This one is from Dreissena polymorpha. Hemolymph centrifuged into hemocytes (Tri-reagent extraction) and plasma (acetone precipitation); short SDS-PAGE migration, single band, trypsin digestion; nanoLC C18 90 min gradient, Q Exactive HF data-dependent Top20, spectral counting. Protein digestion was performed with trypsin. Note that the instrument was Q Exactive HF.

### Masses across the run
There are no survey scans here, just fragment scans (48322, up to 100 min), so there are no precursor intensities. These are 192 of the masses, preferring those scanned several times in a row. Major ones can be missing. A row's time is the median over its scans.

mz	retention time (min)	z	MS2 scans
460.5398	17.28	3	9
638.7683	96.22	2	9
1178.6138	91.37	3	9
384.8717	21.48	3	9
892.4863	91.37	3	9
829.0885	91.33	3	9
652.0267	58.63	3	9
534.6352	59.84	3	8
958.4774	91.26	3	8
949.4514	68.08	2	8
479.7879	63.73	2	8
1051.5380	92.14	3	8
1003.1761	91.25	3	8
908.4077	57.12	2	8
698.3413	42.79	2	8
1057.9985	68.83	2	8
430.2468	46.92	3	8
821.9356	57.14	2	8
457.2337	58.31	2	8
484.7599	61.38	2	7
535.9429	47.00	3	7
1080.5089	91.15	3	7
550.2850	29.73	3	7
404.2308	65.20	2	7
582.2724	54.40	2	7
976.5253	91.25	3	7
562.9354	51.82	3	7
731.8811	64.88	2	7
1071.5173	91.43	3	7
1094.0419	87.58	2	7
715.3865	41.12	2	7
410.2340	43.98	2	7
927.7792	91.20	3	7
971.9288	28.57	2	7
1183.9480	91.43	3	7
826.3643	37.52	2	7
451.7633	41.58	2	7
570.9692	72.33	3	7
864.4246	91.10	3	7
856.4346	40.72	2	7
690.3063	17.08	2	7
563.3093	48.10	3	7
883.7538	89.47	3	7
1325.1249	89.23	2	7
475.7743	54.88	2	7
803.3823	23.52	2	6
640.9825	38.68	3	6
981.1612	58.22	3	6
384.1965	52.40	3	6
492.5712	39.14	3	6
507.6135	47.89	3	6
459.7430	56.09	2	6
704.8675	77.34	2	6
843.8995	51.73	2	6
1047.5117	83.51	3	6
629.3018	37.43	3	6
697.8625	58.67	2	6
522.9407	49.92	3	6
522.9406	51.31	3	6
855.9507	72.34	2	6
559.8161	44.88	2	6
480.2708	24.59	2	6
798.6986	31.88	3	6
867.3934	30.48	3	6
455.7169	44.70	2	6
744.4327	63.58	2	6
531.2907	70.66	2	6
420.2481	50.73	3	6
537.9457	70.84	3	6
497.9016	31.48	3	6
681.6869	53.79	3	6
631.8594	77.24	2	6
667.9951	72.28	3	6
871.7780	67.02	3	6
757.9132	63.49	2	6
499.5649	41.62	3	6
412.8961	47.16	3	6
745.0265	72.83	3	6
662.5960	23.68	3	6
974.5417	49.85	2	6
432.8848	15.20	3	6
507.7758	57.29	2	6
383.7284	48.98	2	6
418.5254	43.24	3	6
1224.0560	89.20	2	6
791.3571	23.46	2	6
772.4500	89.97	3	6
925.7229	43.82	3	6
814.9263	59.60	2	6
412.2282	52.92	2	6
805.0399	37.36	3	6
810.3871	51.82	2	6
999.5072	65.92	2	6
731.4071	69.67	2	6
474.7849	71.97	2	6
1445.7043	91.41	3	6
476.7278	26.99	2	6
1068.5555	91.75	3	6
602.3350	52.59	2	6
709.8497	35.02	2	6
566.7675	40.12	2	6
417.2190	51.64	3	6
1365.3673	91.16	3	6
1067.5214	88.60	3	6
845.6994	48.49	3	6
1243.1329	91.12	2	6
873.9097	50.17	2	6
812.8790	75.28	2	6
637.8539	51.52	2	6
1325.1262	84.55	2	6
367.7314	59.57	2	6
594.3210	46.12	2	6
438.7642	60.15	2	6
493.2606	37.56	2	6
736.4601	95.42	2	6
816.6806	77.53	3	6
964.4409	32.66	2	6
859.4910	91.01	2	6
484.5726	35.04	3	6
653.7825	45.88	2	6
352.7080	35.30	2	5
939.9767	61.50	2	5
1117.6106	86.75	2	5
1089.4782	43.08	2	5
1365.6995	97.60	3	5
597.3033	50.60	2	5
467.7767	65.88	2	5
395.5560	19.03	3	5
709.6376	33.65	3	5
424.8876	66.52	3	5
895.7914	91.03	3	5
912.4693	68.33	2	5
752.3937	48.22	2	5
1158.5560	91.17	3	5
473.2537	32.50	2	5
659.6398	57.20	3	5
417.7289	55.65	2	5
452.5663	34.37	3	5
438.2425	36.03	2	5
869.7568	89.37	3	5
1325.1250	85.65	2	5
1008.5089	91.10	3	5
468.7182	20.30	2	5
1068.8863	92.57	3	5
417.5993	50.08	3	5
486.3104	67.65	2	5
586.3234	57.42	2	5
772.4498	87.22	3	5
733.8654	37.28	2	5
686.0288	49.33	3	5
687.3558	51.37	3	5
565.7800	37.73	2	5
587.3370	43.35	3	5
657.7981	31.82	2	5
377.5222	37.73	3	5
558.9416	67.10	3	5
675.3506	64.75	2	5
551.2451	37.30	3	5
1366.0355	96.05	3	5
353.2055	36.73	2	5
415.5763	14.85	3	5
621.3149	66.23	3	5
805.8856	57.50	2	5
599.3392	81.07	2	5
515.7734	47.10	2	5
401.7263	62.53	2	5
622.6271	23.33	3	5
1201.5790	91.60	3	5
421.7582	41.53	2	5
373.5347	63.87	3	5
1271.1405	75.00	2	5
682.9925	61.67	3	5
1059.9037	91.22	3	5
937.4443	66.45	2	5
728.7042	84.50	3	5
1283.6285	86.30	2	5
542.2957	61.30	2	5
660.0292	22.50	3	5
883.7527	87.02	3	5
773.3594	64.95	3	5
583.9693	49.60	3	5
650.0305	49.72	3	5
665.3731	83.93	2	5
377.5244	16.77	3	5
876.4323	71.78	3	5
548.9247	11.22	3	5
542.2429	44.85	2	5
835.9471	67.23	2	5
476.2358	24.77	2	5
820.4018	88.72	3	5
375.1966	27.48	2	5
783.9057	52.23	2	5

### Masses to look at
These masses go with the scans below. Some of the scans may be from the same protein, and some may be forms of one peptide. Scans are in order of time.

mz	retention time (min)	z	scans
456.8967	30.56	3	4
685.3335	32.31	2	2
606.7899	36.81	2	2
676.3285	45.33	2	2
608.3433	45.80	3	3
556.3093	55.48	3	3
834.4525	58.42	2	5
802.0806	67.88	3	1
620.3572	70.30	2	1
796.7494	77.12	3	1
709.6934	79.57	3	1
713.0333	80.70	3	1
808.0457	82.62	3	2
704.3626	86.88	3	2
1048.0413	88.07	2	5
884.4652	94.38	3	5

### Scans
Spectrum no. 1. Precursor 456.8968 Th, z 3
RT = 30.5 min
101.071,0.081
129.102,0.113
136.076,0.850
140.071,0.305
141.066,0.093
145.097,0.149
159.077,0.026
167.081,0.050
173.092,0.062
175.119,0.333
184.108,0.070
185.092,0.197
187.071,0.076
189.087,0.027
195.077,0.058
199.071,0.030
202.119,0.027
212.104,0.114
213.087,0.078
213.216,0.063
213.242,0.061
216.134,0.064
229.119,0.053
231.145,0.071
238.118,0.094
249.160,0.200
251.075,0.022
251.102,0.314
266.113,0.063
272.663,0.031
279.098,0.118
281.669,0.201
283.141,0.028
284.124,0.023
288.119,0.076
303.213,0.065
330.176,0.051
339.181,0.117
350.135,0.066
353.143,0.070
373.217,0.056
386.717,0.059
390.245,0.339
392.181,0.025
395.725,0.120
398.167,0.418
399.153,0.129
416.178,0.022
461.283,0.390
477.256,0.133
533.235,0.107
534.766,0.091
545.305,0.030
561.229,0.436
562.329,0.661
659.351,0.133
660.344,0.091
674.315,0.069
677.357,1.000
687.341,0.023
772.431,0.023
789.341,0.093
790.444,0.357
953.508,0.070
Annotation: 175.12 [y1 +R]; 303.21 [y2 +K]; 390.25 [y3 +S]; 461.28 [y4 +A]; 231.15 [y4²⁺]; 562.33 [y5 +T]; 281.67 [y5²⁺]; 677.36 [y6 +D]; 339.18 [y6²⁺]; 790.44 [y7 +L]; 395.73 [y7²⁺]; 953.51 [y8 +Y]; 477.26 [y8²⁺]; 534.77 [y9²⁺ +D]; 416.18 [b4]; 373.22 [y3-NH3]; 545.31 [y5-NH3]; 272.66 [y5-H2O²⁺]; 659.35 [y6-H2O]; 330.18 [y6-H2O²⁺]; 772.43 [y7-H2O]; 386.72 [y7-H2O²⁺]; 212.10 [b2-H2O]; 213.09 [b2-NH3]; 283.14 [b3-H2O]; 284.12 [b3-NH3]; 398.17 [b4-H2O]; 399.15 [b4-NH3]; 561.23 [b5-H2O]; 674.32 [b6-H2O]; 789.34 [b7-H2O]; 101.07 [a1]; 202.12 [a2]; 141.07 [int. AS-H2O]; 145.10 [int. TA-CO]; 159.08 [int. AS]; 173.09 [int. TA]; 187.07 [int. AD]; 216.13 [int. SK]; 229.12 [int. LD]; 251.10 [int. DY-CO]; 279.10 [int. DY]; 288.12 [int. TAD]; 350.14 [int. ADY]; 392.18 [int. DYL]; 136.08 [imm. Y]
Candidate: QTADYLDTASKR
Probability: 0.99
From: Uncharacterized protein (DPMN_108189, A0A9D4QKP6)

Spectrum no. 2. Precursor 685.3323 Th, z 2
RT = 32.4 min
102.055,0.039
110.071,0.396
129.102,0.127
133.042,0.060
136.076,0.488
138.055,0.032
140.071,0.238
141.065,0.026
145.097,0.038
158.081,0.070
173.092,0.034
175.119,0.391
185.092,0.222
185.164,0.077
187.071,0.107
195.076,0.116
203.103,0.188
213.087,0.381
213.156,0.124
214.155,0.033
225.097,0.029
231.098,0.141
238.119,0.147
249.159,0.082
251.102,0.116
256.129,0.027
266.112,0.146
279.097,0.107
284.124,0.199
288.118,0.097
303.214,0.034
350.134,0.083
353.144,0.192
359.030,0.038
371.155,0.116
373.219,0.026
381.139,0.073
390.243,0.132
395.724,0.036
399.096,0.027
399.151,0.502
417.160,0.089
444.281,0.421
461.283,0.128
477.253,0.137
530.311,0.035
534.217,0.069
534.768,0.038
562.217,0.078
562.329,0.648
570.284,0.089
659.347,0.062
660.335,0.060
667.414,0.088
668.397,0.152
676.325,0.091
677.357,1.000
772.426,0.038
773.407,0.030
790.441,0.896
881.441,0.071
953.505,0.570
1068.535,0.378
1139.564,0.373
Relative to scan 1, the neutral mass is about 0.98 Da heavier. Shared peaks include scan 1's y4, y5, y6, y7, y7²⁺, y8, y8²⁺ and y9²⁺. Moved by the same mass: that scan's b4 to 417.16.
Annotation: 175.12 [y1 +R]; 303.21 [y2 +K]; 390.24 [y3 +S]; 461.28 [y4 +A]; 562.33 [y5 +T]; 677.36 [y6 +D]; 790.44 [y7 +L]; 395.72 [y7²⁺]; 953.51 [y8 +Y]; 477.25 [y8²⁺]; 1068.54 [y9 +D]; 534.77 [y9²⁺]; 1139.56 [y10 +A]; 570.28 [y10²⁺]; 231.10 [b2 +Q(+0.98)T]; 417.16 [b4 +AD]; 373.22 [y3-NH3]; 659.35 [y6-H2O]; 660.34 [y6-NH3]; 772.43 [y7-H2O]; 773.41 [y7-NH3]; 213.09 [b2-H2O]; 284.12 [b3-H2O]; 399.15 [b4-H2O]; 562.22 [b5-H2O]; 102.06 [a1]; 203.10 [a2]; 676.33 [parent-H2O²⁺]; 145.10 [int. TA-CO]; 173.09 [int. TA]; 187.07 [int. AD]; 251.10 [int. DY-CO]; 279.10 [int. DY]; 288.12 [int. TAD]; 350.13 [int. ADY]; 136.08 [imm. Y]
Candidate: Q(+0.98)TADYLDTASKR
Probability: 0.99
From: Uncharacterized protein (DPMN_108189, A0A9D4QKP6)

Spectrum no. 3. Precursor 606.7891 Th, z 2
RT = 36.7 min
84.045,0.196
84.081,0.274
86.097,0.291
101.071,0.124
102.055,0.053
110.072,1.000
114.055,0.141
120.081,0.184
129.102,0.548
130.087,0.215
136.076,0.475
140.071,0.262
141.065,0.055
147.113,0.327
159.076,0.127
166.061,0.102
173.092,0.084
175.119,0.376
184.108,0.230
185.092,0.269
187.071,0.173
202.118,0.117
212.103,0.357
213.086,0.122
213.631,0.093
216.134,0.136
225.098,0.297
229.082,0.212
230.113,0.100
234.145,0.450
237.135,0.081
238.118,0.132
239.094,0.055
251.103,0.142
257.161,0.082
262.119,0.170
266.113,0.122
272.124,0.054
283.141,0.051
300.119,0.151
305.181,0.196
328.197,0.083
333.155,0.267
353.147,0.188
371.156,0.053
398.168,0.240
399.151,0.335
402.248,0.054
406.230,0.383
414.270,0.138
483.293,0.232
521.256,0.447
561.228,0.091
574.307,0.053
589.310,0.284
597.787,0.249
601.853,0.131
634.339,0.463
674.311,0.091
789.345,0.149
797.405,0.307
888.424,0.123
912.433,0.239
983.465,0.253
Compared with scan 1, this peptide measures about 156.10 Da lighter. Moved by the same mass: scan 1's y2 to 147.11 (y1 here), y3 to 234.15 (y2 here), y4 to 305.18 (y3 here), y5 to 406.23 (y4 here), y6 to 521.26 (y5 here).
Annotation: 147.11 [y1 +K]; 234.15 [y2 +S]; 305.18 [y3 +A]; 406.23 [y4 +T]; 521.26 [y5 +D]; 634.34 [y6 +L]; 797.41 [y7 +Y]; 912.43 [y8 +D]; 983.47 [y9 +A]; 230.11 [b2 +QT]; 129.10 [y1-H2O]; 130.09 [y1-NH3]; 216.13 [y2-H2O]; 212.10 [b2-H2O]; 213.09 [b2-NH3]; 283.14 [b3-H2O]; 398.17 [b4-H2O]; 399.15 [b4-NH3]; 561.23 [b5-H2O]; 674.31 [b6-H2O]; 789.35 [b7-H2O]; 101.07 [a1]; 202.12 [a2]; 597.79 [parent-H2O²⁺]; 141.07 [int. AS-H2O]; 159.08 [int. AS]; 173.09 [int. TA]; 187.07 [int. AD]; 84.05 [imm. Q-NH3]; 84.08 [imm. K-NH3]; 86.10 [imm. L/I]; 136.08 [imm. Y]
Candidate: QTADYLDTASK
Probability: 0.99
From: Uncharacterized protein (DPMN_108189, A0A9D4QKP6)

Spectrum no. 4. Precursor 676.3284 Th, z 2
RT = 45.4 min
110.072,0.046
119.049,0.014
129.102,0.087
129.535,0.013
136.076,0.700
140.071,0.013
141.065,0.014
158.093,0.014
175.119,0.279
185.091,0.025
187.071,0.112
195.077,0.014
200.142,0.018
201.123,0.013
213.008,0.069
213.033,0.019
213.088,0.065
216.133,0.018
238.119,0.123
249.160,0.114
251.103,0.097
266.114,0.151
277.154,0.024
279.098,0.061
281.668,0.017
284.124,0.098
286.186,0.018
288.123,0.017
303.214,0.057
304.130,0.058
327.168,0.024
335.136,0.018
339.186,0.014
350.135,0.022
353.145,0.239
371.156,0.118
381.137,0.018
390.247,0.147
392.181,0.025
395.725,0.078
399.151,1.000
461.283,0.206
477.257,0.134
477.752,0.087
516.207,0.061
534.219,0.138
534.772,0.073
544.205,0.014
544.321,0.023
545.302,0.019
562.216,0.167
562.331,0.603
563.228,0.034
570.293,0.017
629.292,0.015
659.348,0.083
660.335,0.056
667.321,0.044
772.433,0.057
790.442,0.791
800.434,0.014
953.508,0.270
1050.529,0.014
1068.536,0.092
Compared with scan 1, the neutral mass is about 17.03 Da lighter. Recurring here: scan 1's y4, y5, y6²⁺, y7, y7²⁺, y8, y8²⁺ and y9²⁺. Moved by the same mass: scan 1's b4 to 399.15.
Annotation: 175.12 [y1 +R]; 303.21 [y2 +K]; 390.25 [y3 +S]; 461.28 [y4 +A]; 562.33 [y5 +T]; 339.19 [y6²⁺ +D]; 790.44 [y7 +L]; 395.73 [y7²⁺]; 953.51 [y8 +Y]; 477.26 [y8²⁺]; 1068.54 [y9 +D]; 534.77 [y9²⁺]; 570.29 [y10²⁺ +A]; 213.09 [b2 +(-17.03)-QT]; 284.12 [b3 +A]; 399.15 [b4 +D]; 562.22 [b5 +Y]; 158.09 [y1-NH3]; 286.19 [y2-NH3]; 544.32 [y5-H2O]; 545.30 [y5-NH3]; 659.35 [y6-H2O]; 660.34 [y6-NH3]; 772.43 [y7-H2O]; 1050.53 [y9-H2O]; 195.08 [b2-H2O]; 266.11 [b3-H2O]; 381.14 [b4-H2O]; 544.21 [b5-H2O]; 185.09 [a2]; 371.16 [a4]; 534.22 [a5]; 667.32 [parent-H2O²⁺]; 187.07 [int. AD]; 216.13 [int. SK]; 249.16 [int. YL-CO]; 251.10 [int. DY-CO]; 277.15 [int. YL]; 279.10 [int. DY]; 350.14 [int. ADY]; 392.18 [int. DYL]; 136.08 [imm. Y]
Candidate: (-17.03)-QTADYLDTASKR
Probability: 0.99
From: Uncharacterized protein (DPMN_108189, A0A9D4QKP6)

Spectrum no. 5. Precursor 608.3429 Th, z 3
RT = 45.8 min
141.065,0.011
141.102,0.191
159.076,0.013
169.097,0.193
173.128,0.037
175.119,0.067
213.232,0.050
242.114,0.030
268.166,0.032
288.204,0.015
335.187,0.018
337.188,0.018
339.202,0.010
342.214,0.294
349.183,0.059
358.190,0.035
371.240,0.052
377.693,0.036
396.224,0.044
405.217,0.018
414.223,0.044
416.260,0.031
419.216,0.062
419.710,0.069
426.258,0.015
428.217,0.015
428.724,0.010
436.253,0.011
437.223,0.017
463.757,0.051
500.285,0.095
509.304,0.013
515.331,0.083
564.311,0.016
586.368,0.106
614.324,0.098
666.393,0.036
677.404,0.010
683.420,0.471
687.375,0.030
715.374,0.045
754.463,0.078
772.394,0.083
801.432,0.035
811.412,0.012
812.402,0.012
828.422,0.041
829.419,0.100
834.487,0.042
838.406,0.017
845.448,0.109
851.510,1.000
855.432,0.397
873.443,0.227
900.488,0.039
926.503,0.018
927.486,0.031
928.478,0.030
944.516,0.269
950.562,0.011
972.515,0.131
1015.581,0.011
Annotation: 175.12 [y1 +R]; 288.20 [y2 +I]; 416.26 [y3 +Q]; 515.33 [y4 +V]; 586.37 [y5 +A]; 683.42 [y6 +P]; 342.21 [y6²⁺]; 754.46 [y7 +A]; 851.51 [y8 +P]; 426.26 [y8²⁺]; 371.24 [b3 +RTI]; 500.29 [b4 +E]; 614.32 [b5 +N]; 715.37 [b6 +T]; 358.19 [b6²⁺]; 772.39 [b7 +G]; 873.44 [b8 +T]; 437.22 [b8²⁺]; 972.52 [b9 +V]; 666.39 [y6-NH3]; 834.49 [y8-NH3]; 349.18 [b6-H2O²⁺]; 377.69 [b7-H2O²⁺]; 855.43 [b8-H2O]; 428.22 [b8-H2O²⁺]; 687.38 [a6]; 845.45 [a8]; 944.52 [a9]; 141.07 [int. TG-H2O]; 141.10 [int. PA-CO]; 159.08 [int. TG]; 169.10 [int. PA]; 268.17 [int. VPA]; 337.19 [int. PAPA]; 339.20 [int. APAV]; 396.22 [int. PAVQ]; 436.25 [int. PAPAV]; 564.31 [int. PAPAVQ]
Candidate: RTIENTGTVPAPAVQIR
Probability: 0.99
From: Uncharacterized protein (DPMN_108189, A0A9D4QKP6)

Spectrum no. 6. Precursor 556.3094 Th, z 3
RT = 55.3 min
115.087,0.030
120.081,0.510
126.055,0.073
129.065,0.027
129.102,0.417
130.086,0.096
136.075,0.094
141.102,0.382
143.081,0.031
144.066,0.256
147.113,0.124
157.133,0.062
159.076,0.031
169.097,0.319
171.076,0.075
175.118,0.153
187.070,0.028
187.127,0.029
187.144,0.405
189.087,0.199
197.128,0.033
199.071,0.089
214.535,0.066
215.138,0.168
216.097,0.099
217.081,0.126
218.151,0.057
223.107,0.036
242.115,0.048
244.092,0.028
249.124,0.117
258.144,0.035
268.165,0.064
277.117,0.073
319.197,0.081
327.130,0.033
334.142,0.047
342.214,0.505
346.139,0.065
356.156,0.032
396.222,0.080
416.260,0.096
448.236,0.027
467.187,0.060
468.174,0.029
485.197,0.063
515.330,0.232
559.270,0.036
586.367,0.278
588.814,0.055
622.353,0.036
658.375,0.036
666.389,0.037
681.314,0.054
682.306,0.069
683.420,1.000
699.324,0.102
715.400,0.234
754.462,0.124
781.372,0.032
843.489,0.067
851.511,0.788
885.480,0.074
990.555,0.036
Relative to scan 5, the neutral mass is about 156.10 Da lighter. Shared peaks include scan 5's y1, y3, y4, y5, y6, y6²⁺, y7 and y8. Shifted by that mass: that scan's b3 to 215.14 (b2 here), b6 to 559.27 (b5 here).
Annotation: 175.12 [y1 +R]; 416.26 [y3 +QI]; 515.33 [y4 +V]; 586.37 [y5 +A]; 683.42 [y6 +P]; 342.21 [y6²⁺]; 754.46 [y7 +A]; 851.51 [y8 +P]; 215.14 [b2 +TI]; 559.27 [b5 +ENT]; 666.39 [y6-NH3]; 197.13 [b2-H2O]; 699.32 [b7-H2O]; 187.14 [a2]; 141.10 [int. PA-CO]; 159.08 [int. TG]; 169.10 [int. PA]; 216.10 [int. NT]; 244.09 [int. EN]; 258.14 [int. GTV]; 268.17 [int. VPA]; 396.22 [int. PAVQ]
Candidate: TIENTGTVPAPAVQIR
Probability: 0.99
From: Uncharacterized protein (DPMN_108189, A0A9D4QKP6)
Likely also present: DTFEGEFKGPIETAK/3 at m/z 556.94, with 147.11 [y1]; 217.08 [b2]; 218.15 [y2]; 319.20 [y3]; 658.38 [y6]; 715.40 [y7]; 843.49 [y8]

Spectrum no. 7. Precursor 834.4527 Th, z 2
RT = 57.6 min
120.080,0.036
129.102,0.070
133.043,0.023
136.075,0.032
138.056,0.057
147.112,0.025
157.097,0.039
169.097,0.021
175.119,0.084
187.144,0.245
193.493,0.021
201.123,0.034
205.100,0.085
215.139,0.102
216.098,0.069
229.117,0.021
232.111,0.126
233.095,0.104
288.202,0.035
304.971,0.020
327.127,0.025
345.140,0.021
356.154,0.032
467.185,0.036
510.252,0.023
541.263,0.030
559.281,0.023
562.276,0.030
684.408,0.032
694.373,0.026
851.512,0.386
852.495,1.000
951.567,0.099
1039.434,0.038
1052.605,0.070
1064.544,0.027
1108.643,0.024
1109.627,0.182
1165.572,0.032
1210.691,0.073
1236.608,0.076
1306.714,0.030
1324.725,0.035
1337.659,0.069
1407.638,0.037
Relative to scan 6, this peptide measures about 0.98 Da heavier. Recurring here: that scan's b2, b5 and y1. Moved by the same mass: scan 6's y6 to 684.41, y8 to 852.50.
Annotation: 175.12 [y1 +R]; 288.20 [y2 +I]; 684.41 [y6]; 852.50 [y8 +PA]; 951.57 [y9 +V]; 1052.61 [y10 +T]; 1109.63 [y11 +G]; 1210.69 [y12 +T]; 1324.73 [y13 +N]; 215.14 [b2 +TI]; 559.28 [b5 +ENT]; 1306.71 [y13-H2O]; 541.26 [b5-H2O]; 1064.54 [b11-NH3]; 187.14 [a2]; 169.10 [int. PA]; 201.12 [int. TV]; 216.10 [int. NT]; 229.12 [int. VQ(+0.98)]; 345.14 [int. ENT]
Candidate: TIENTGTVPAPAVQ(+0.98)IR
Probability: 0.95
From: Uncharacterized protein (DPMN_108189, A0A9D4QKP6)

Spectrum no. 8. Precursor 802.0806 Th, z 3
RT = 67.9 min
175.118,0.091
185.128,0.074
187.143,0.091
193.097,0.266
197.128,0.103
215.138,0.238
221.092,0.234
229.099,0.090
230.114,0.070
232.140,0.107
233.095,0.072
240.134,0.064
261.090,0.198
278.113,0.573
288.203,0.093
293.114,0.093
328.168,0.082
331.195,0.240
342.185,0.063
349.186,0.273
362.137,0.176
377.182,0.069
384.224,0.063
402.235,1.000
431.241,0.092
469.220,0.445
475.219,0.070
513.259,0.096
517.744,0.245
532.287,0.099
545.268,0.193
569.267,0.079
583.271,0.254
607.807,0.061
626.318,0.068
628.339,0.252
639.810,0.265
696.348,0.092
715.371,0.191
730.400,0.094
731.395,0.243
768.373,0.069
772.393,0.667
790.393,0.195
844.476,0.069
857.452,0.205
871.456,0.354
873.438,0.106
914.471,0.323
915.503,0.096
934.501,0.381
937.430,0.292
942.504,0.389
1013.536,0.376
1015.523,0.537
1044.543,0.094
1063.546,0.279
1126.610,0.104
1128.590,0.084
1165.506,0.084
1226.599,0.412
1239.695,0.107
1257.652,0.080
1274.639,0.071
Annotation: 175.12 [y1 +R]; 232.14 [y2 +G]; 628.34 [y6]; 1239.70 [y13]; 790.39 [b6]; 937.43 [b7 +M(+15.99)]; 469.22 [b7²⁺]; 517.74 [b8²⁺ +P]; 1165.51 [b9 +M]; 583.27 [b9²⁺]; 715.37 [b5-H2O]; 772.39 [b6-H2O]; 873.44 [b7-CH4SO]
Candidate: HRLYYGM(+15.99)PMSLAAVGLPGLEGR
Probability: 0.40
From: Uncharacterized protein (DPMN_108189, A0A9D4QKP6), if the peptide is right

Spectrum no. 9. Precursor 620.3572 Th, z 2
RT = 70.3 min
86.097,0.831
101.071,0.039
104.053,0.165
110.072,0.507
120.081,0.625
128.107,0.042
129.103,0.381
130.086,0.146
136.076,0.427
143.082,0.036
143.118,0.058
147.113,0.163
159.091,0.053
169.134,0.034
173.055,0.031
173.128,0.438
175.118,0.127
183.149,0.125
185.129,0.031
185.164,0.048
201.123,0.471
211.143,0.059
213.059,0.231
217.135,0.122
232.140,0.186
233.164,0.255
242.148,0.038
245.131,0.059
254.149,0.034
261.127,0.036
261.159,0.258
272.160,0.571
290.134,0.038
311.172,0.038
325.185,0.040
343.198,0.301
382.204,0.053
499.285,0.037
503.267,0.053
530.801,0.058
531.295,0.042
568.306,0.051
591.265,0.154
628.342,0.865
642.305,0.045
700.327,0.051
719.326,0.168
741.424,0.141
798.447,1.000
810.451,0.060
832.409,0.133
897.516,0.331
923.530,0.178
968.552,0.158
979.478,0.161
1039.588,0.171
Annotation: 175.12 [y1 +R]; 232.14 [y2 +G]; 531.30 [y5 +GLE]; 628.34 [y6 +P]; 741.42 [y7 +L]; 798.45 [y8 +G]; 897.52 [y9 +V]; 968.55 [y10 +A]; 1039.59 [y11 +A]; 201.12 [b2 +SL]; 272.16 [b3 +A]; 343.20 [b4 +A]; 499.29 [b6 +VG]; 254.15 [b3-H2O]; 325.19 [b4-H2O]; 173.13 [a2]; 143.08 [int. AA]; 183.15 [int. LP-CO]; 185.13 [int. LA]; 211.14 [int. LP]; 242.15 [int. AAV]; 86.10 [imm. L/I]
Candidate: SLAAVGLPGLEGR
Probability: 0.99
From: Uncharacterized protein (DPMN_108189, A0A9D4QKP6)

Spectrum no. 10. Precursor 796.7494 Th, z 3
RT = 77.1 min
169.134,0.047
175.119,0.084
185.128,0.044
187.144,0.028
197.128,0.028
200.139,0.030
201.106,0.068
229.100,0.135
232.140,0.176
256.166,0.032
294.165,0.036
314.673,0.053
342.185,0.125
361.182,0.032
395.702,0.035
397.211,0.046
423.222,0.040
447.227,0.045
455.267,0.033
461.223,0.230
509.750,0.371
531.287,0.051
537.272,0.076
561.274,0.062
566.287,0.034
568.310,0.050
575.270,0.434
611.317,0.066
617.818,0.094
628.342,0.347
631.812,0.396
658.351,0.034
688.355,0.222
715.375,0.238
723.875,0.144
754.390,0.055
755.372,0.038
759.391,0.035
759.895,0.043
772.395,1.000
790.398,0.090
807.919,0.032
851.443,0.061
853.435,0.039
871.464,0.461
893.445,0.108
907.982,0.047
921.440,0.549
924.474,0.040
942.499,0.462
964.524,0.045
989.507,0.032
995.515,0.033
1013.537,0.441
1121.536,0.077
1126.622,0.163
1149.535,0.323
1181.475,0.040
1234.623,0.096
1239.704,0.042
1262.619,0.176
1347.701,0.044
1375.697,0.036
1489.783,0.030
Annotation: 175.12 [y1 +R]; 232.14 [y2 +G]; 361.18 [y3 +E]; 531.29 [y5 +GL]; 628.34 [y6 +P]; 314.67 [y6²⁺]; 1126.62 [y12]; 1239.70 [y13 +L]; 294.17 [b2 +HR]; 790.40 [b6]; 395.70 [b6²⁺]; 921.44 [b7 +M]; 461.22 [b7²⁺]; 509.75 [b8²⁺ +P]; 1149.54 [b9 +M]; 575.27 [b9²⁺]; 1262.62 [b10 +L]; 631.81 [b10²⁺]; 611.32 [y6-NH3]; 772.40 [b6-H2O]; 893.45 [a7]; 1121.54 [a9]; 1234.62 [a10]; 201.11 [int. MP-CO]; 229.10 [int. MP]; 342.19 [int. PML]; 397.21 [int. PGLE]
Candidate: HRLYYGMPMLSAAVGLPGLEGR
Probability: 0.75

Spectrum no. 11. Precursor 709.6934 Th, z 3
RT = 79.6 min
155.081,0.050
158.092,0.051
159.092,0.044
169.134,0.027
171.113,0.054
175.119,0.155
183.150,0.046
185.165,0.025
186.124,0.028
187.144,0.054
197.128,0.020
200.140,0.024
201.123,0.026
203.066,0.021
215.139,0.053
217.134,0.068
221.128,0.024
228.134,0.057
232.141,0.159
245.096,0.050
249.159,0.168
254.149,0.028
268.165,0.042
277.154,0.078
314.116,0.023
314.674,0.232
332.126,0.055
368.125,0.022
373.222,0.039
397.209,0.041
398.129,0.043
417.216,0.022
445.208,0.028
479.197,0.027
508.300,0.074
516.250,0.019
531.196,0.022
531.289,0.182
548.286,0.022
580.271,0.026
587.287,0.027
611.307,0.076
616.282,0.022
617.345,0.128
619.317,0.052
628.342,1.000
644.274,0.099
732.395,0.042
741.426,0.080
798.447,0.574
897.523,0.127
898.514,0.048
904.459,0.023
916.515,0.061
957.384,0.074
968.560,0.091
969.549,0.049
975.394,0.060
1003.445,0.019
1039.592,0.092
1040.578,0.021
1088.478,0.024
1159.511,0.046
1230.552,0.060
Compared with scan 9, this peptide measures about 887.36 Da heavier. Recurring here: that scan's y2, y5, y6, y7, y8, y9, y10 and y11. Shifted by that mass: that scan's b2 to 1088.48 (b9 here), b3 to 1159.51 (b10 here), b4 to 1230.55 (b11 here).
Annotation: 175.12 [y1 +R]; 232.14 [y2 +G]; 531.29 [y5 +GLE]; 628.34 [y6 +P]; 314.67 [y6²⁺]; 741.43 [y7 +L]; 798.45 [y8 +G]; 897.52 [y9 +V]; 968.56 [y10 +A]; 1039.59 [y11 +A]; 277.15 [b2 +LY]; 644.27 [b5 +YGM(+15.99)]; 975.39 [b8 +PM(+15.99)S]; 1088.48 [b9 +L]; 1159.51 [b10 +A]; 1230.55 [b11 +A]; 158.09 [y1-NH3]; 957.38 [b8-H2O]; 249.16 [a2]; 616.28 [a5]; 155.08 [int. PG]; 171.11 [int. AV]; 201.12 [int. SL]; 228.13 [int. AVG]; 245.10 [int. M(+15.99)P]; 268.17 [int. GLP]; 314.12 [int. PM(+15.99)S-H2O]; 332.13 [int. PM(+15.99)S]; 368.13 [int. YGM(+15.99)]; 397.21 [int. PGLE]; 516.25 [int. PM(+15.99)SLA]; 587.29 [int. PM(+15.99)SLAA]
Candidate: LYYGM(+15.99)PM(+15.99)SLAAVGLPGLEGR
Probability: 0.99
From: Uncharacterized protein (DPMN_108189, A0A9D4QKP6)

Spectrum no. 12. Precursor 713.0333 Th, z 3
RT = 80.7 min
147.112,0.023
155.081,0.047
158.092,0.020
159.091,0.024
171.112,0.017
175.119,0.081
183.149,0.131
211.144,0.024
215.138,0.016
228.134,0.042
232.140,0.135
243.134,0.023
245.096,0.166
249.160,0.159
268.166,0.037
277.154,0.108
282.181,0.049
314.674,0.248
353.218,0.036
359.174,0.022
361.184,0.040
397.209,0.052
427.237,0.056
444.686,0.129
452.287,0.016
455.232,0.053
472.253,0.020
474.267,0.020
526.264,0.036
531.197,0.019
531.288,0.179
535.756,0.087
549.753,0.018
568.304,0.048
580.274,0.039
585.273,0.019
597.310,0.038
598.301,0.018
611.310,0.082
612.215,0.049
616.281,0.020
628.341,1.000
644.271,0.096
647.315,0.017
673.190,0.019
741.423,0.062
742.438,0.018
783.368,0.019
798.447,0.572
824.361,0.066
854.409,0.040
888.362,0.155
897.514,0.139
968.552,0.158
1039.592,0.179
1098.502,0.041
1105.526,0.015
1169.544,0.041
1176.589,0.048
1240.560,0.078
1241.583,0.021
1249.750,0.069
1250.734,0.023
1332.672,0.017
Annotation: no ion series assigned
Candidate: unknown

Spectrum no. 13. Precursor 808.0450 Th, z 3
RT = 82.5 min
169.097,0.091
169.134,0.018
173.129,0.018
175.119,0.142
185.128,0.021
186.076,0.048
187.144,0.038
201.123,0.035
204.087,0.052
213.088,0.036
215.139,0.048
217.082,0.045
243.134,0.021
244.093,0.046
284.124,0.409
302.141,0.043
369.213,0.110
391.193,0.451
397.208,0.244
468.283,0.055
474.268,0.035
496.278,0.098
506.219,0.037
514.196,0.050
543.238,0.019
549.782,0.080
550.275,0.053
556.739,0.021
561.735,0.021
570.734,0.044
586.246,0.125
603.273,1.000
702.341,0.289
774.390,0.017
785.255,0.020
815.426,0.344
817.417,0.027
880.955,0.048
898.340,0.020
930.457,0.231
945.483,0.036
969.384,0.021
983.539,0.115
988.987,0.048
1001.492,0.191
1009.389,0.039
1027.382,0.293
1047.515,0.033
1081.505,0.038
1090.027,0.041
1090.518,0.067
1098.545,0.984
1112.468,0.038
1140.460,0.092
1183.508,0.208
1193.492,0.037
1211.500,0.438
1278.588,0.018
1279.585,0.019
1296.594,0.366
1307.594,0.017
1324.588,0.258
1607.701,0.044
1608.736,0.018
Annotation: 175.12 [y1 +R]; 391.19 [y3 +SE]; 506.22 [y4 +D]; 603.27 [y5 +P]; 302.14 [y5²⁺]; 702.34 [y6 +V]; 815.43 [y7 +L]; 930.46 [y8 +D]; 1001.49 [y9 +A]; 1098.55 [y10 +P]; 549.78 [y10²⁺]; 945.48 [y17²⁺]; 988.99 [y18²⁺ +S]; 1090.03 [y20²⁺ +SD]; 244.09 [b3 +GGE]; 785.26 [b8]; 898.34 [b9 +I]; 1027.38 [b10 +E]; 1140.46 [b11 +L]; 1211.50 [b12 +A]; 1324.59 [b13 +L]; 1607.70 [b16 +PAD]; 586.25 [y5-NH3]; 1081.51 [y10-NH3]; 1193.49 [b12-H2O]; 1112.47 [a11]; 1183.51 [a12]; 1296.59 [a13]; 169.10 [int. PA]; 185.13 [int. LA]; 187.14 [int. TI-CO]; 213.09 [int. PD]; 215.14 [int. TI]; 217.08 [int. ES]; 243.13 [int. IE]; 284.12 [int. PAD]; 397.21 [int. LPAD]; 496.28 [int. PADLV]
Candidate: GGESDSETIELALPADLVPDSER and a sodium ion in place of a proton (+21.982 Da), position not fixed by the fragments
Probability: 0.90
From: Uncharacterized protein (DPMN_108189, A0A9D4QKP6)

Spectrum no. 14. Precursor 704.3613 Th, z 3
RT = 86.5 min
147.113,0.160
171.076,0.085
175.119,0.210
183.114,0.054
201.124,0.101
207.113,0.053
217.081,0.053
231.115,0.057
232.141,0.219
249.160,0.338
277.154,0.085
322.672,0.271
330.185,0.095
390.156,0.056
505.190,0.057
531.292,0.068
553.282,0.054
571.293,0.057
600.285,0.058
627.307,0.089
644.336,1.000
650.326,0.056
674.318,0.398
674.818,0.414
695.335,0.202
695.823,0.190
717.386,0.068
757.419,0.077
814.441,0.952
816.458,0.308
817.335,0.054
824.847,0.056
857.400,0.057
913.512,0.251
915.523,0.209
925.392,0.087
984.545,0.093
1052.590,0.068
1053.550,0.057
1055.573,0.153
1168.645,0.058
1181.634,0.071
Against scan 11, this peptide measures about 16.00 Da lighter. Recurring here: scan 11's b2, y1, y2 and y5.
Annotation: 175.12 [y1 +R]; 232.14 [y2 +G]; 531.29 [y5 +GLE]; 644.34 [y6 +P(+15.99)]; 322.67 [y6²⁺]; 757.42 [y7 +L]; 814.44 [y8 +G]; 913.51 [y9 +V]; 984.55 [y10 +A]; 1055.57 [y11 +A]; 277.15 [b2 +LY]; 627.31 [y6-NH3]; 925.39 [b8-H2O]; 249.16 [a2]; 171.08 [int. P(+15.99)G]; 183.11 [int. SL-H2O]; 201.12 [int. SL]; 571.29 [int. PMSLAA]
Candidate: LYYGMPMSLAAVGLP(+15.99)GLEGR
Probability: 0.90
From: Uncharacterized protein (DPMN_108189, A0A9D4QKP6)

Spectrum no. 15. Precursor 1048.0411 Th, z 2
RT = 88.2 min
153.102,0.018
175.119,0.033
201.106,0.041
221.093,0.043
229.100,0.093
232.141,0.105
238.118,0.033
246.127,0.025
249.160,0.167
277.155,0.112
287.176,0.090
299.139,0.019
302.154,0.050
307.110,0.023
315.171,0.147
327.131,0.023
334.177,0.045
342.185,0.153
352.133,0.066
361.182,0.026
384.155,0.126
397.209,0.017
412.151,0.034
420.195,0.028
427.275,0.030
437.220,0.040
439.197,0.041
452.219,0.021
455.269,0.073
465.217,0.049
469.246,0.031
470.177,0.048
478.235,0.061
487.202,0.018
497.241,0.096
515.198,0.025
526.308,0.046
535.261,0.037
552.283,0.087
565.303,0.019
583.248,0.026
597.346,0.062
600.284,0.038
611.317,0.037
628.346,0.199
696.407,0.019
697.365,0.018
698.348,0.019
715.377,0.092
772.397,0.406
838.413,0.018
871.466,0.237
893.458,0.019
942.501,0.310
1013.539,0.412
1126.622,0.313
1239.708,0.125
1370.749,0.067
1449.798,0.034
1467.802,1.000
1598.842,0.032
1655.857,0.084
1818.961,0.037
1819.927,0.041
Relative to scan 14, the neutral mass is about 15.99 Da lighter. Shared peaks include that scan's b2, y1 and y2. Shifted by that mass: scan 14's y6 to 628.35.
Annotation: 175.12 [y1 +R]; 232.14 [y2 +G]; 361.18 [y3 +E]; 628.35 [y6 +PGL]; 1239.71 [y13]; 1370.75 [y14 +M]; 1467.80 [y15 +P]; 1598.84 [y16 +M]; 1655.86 [y17 +G]; 277.16 [b2 +LY]; 497.24 [b4 +YG]; 611.32 [y6-NH3]; 1449.80 [y15-H2O]; 249.16 [a2]; 469.25 [a4]; 352.13 [int. YGM]; 384.16 [int. YYG]; 397.21 [int. PGLE]; 515.20 [int. YYGM]
Candidate: LYYGMPMSLAAVGLPGLEGR
Probability: 0.95
From: Uncharacterized protein (DPMN_108189, A0A9D4QKP6)

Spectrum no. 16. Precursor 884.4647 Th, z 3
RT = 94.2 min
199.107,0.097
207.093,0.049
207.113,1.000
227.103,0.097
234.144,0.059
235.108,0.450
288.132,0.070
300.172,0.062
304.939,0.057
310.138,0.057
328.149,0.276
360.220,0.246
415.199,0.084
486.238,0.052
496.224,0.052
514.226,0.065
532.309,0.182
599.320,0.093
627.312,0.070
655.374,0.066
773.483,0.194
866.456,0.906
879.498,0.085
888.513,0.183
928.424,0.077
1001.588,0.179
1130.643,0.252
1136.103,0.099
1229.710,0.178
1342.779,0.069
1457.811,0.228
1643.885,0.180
Annotation: 234.14 [y2 +SK]; 532.31 [y5 +GQL]; 888.51 [y8 +GK(+58.01)I]; 1001.59 [y9 +L]; 1130.64 [y10 +E]; 1229.71 [y11 +V]; 1342.78 [y12 +I]; 1457.81 [y13 +D]; 1643.89 [y14 +W]; 235.11 [b2 +SF]; 207.11 [a2]; 199.11 [int. PE-CO]; 227.10 [int. PE]; 288.13 [int. TW]; 300.17 [int. WL]; 310.14 [int. PET-H2O]; 328.15 [int. PET]; 415.20 [int. LWD]; 514.23 [int. PETW]; 627.31 [int. PETWL]
Candidate: SFFPETWLWDIVELGK(+58.01)IGQLSK
Probability: 0.35
From: Uncharacterized protein (DPMN_108189, A0A9D4QKP6), if the peptide is right

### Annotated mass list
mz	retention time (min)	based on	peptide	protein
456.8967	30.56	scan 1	QTADYLDTASKR	Uncharacterized protein (A0A9D4QKP6)
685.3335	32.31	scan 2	Q(+0.98)TADYLDTASKR	Uncharacterized protein (A0A9D4QKP6)
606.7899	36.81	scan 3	QTADYLDTASK	Uncharacterized protein (A0A9D4QKP6)
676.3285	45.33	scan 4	(-17.03)-QTADYLDTASKR	Uncharacterized protein (A0A9D4QKP6)
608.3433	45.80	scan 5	RTIENTGTVPAPAVQIR	Uncharacterized protein (A0A9D4QKP6)
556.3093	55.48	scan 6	TIENTGTVPAPAVQIR	Uncharacterized protein (A0A9D4QKP6)
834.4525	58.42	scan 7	TIENTGTVPAPAVQ(+0.98)IR	Uncharacterized protein (A0A9D4QKP6)
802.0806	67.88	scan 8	HRLYYGM(+15.99)PMSLAAVGLPGLEGR (only a guess)	Uncharacterized protein (A0A9D4QKP6), if the peptide is right
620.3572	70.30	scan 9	SLAAVGLPGLEGR	Uncharacterized protein (A0A9D4QKP6)
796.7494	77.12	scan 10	HRLYYGMPMLSAAVGLPGLEGR (uncertain)	-
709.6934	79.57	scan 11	LYYGM(+15.99)PM(+15.99)SLAAVGLPGLEGR	Uncharacterized protein (A0A9D4QKP6)
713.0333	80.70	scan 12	unassigned	-
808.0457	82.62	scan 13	GGESDSETIELALPADLVPDSER plus a sodium ion in place of a proton (+21.982 Da), site not determined	Uncharacterized protein (A0A9D4QKP6)
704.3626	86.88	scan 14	LYYGMPMSLAAVGLP(+15.99)GLEGR	Uncharacterized protein (A0A9D4QKP6)
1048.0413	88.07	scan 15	LYYGMPMSLAAVGLPGLEGR	Uncharacterized protein (A0A9D4QKP6)
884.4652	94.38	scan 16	SFFPETWLWDIVELGK(+58.01)IGQLSK (only a guess)	Uncharacterized protein (A0A9D4QKP6), if the peptide is right

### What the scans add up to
- Scans 1, 2, 3, 4, 5, 6, 7, 9, 11, 13, 14 and 15: 7 peptides of Uncharacterized protein (DPMN_108189, A0A9D4QKP6). These scans cover residues 53-100 and 292-314 of its 1010 residues. Scans 8 and 16 may belong here too.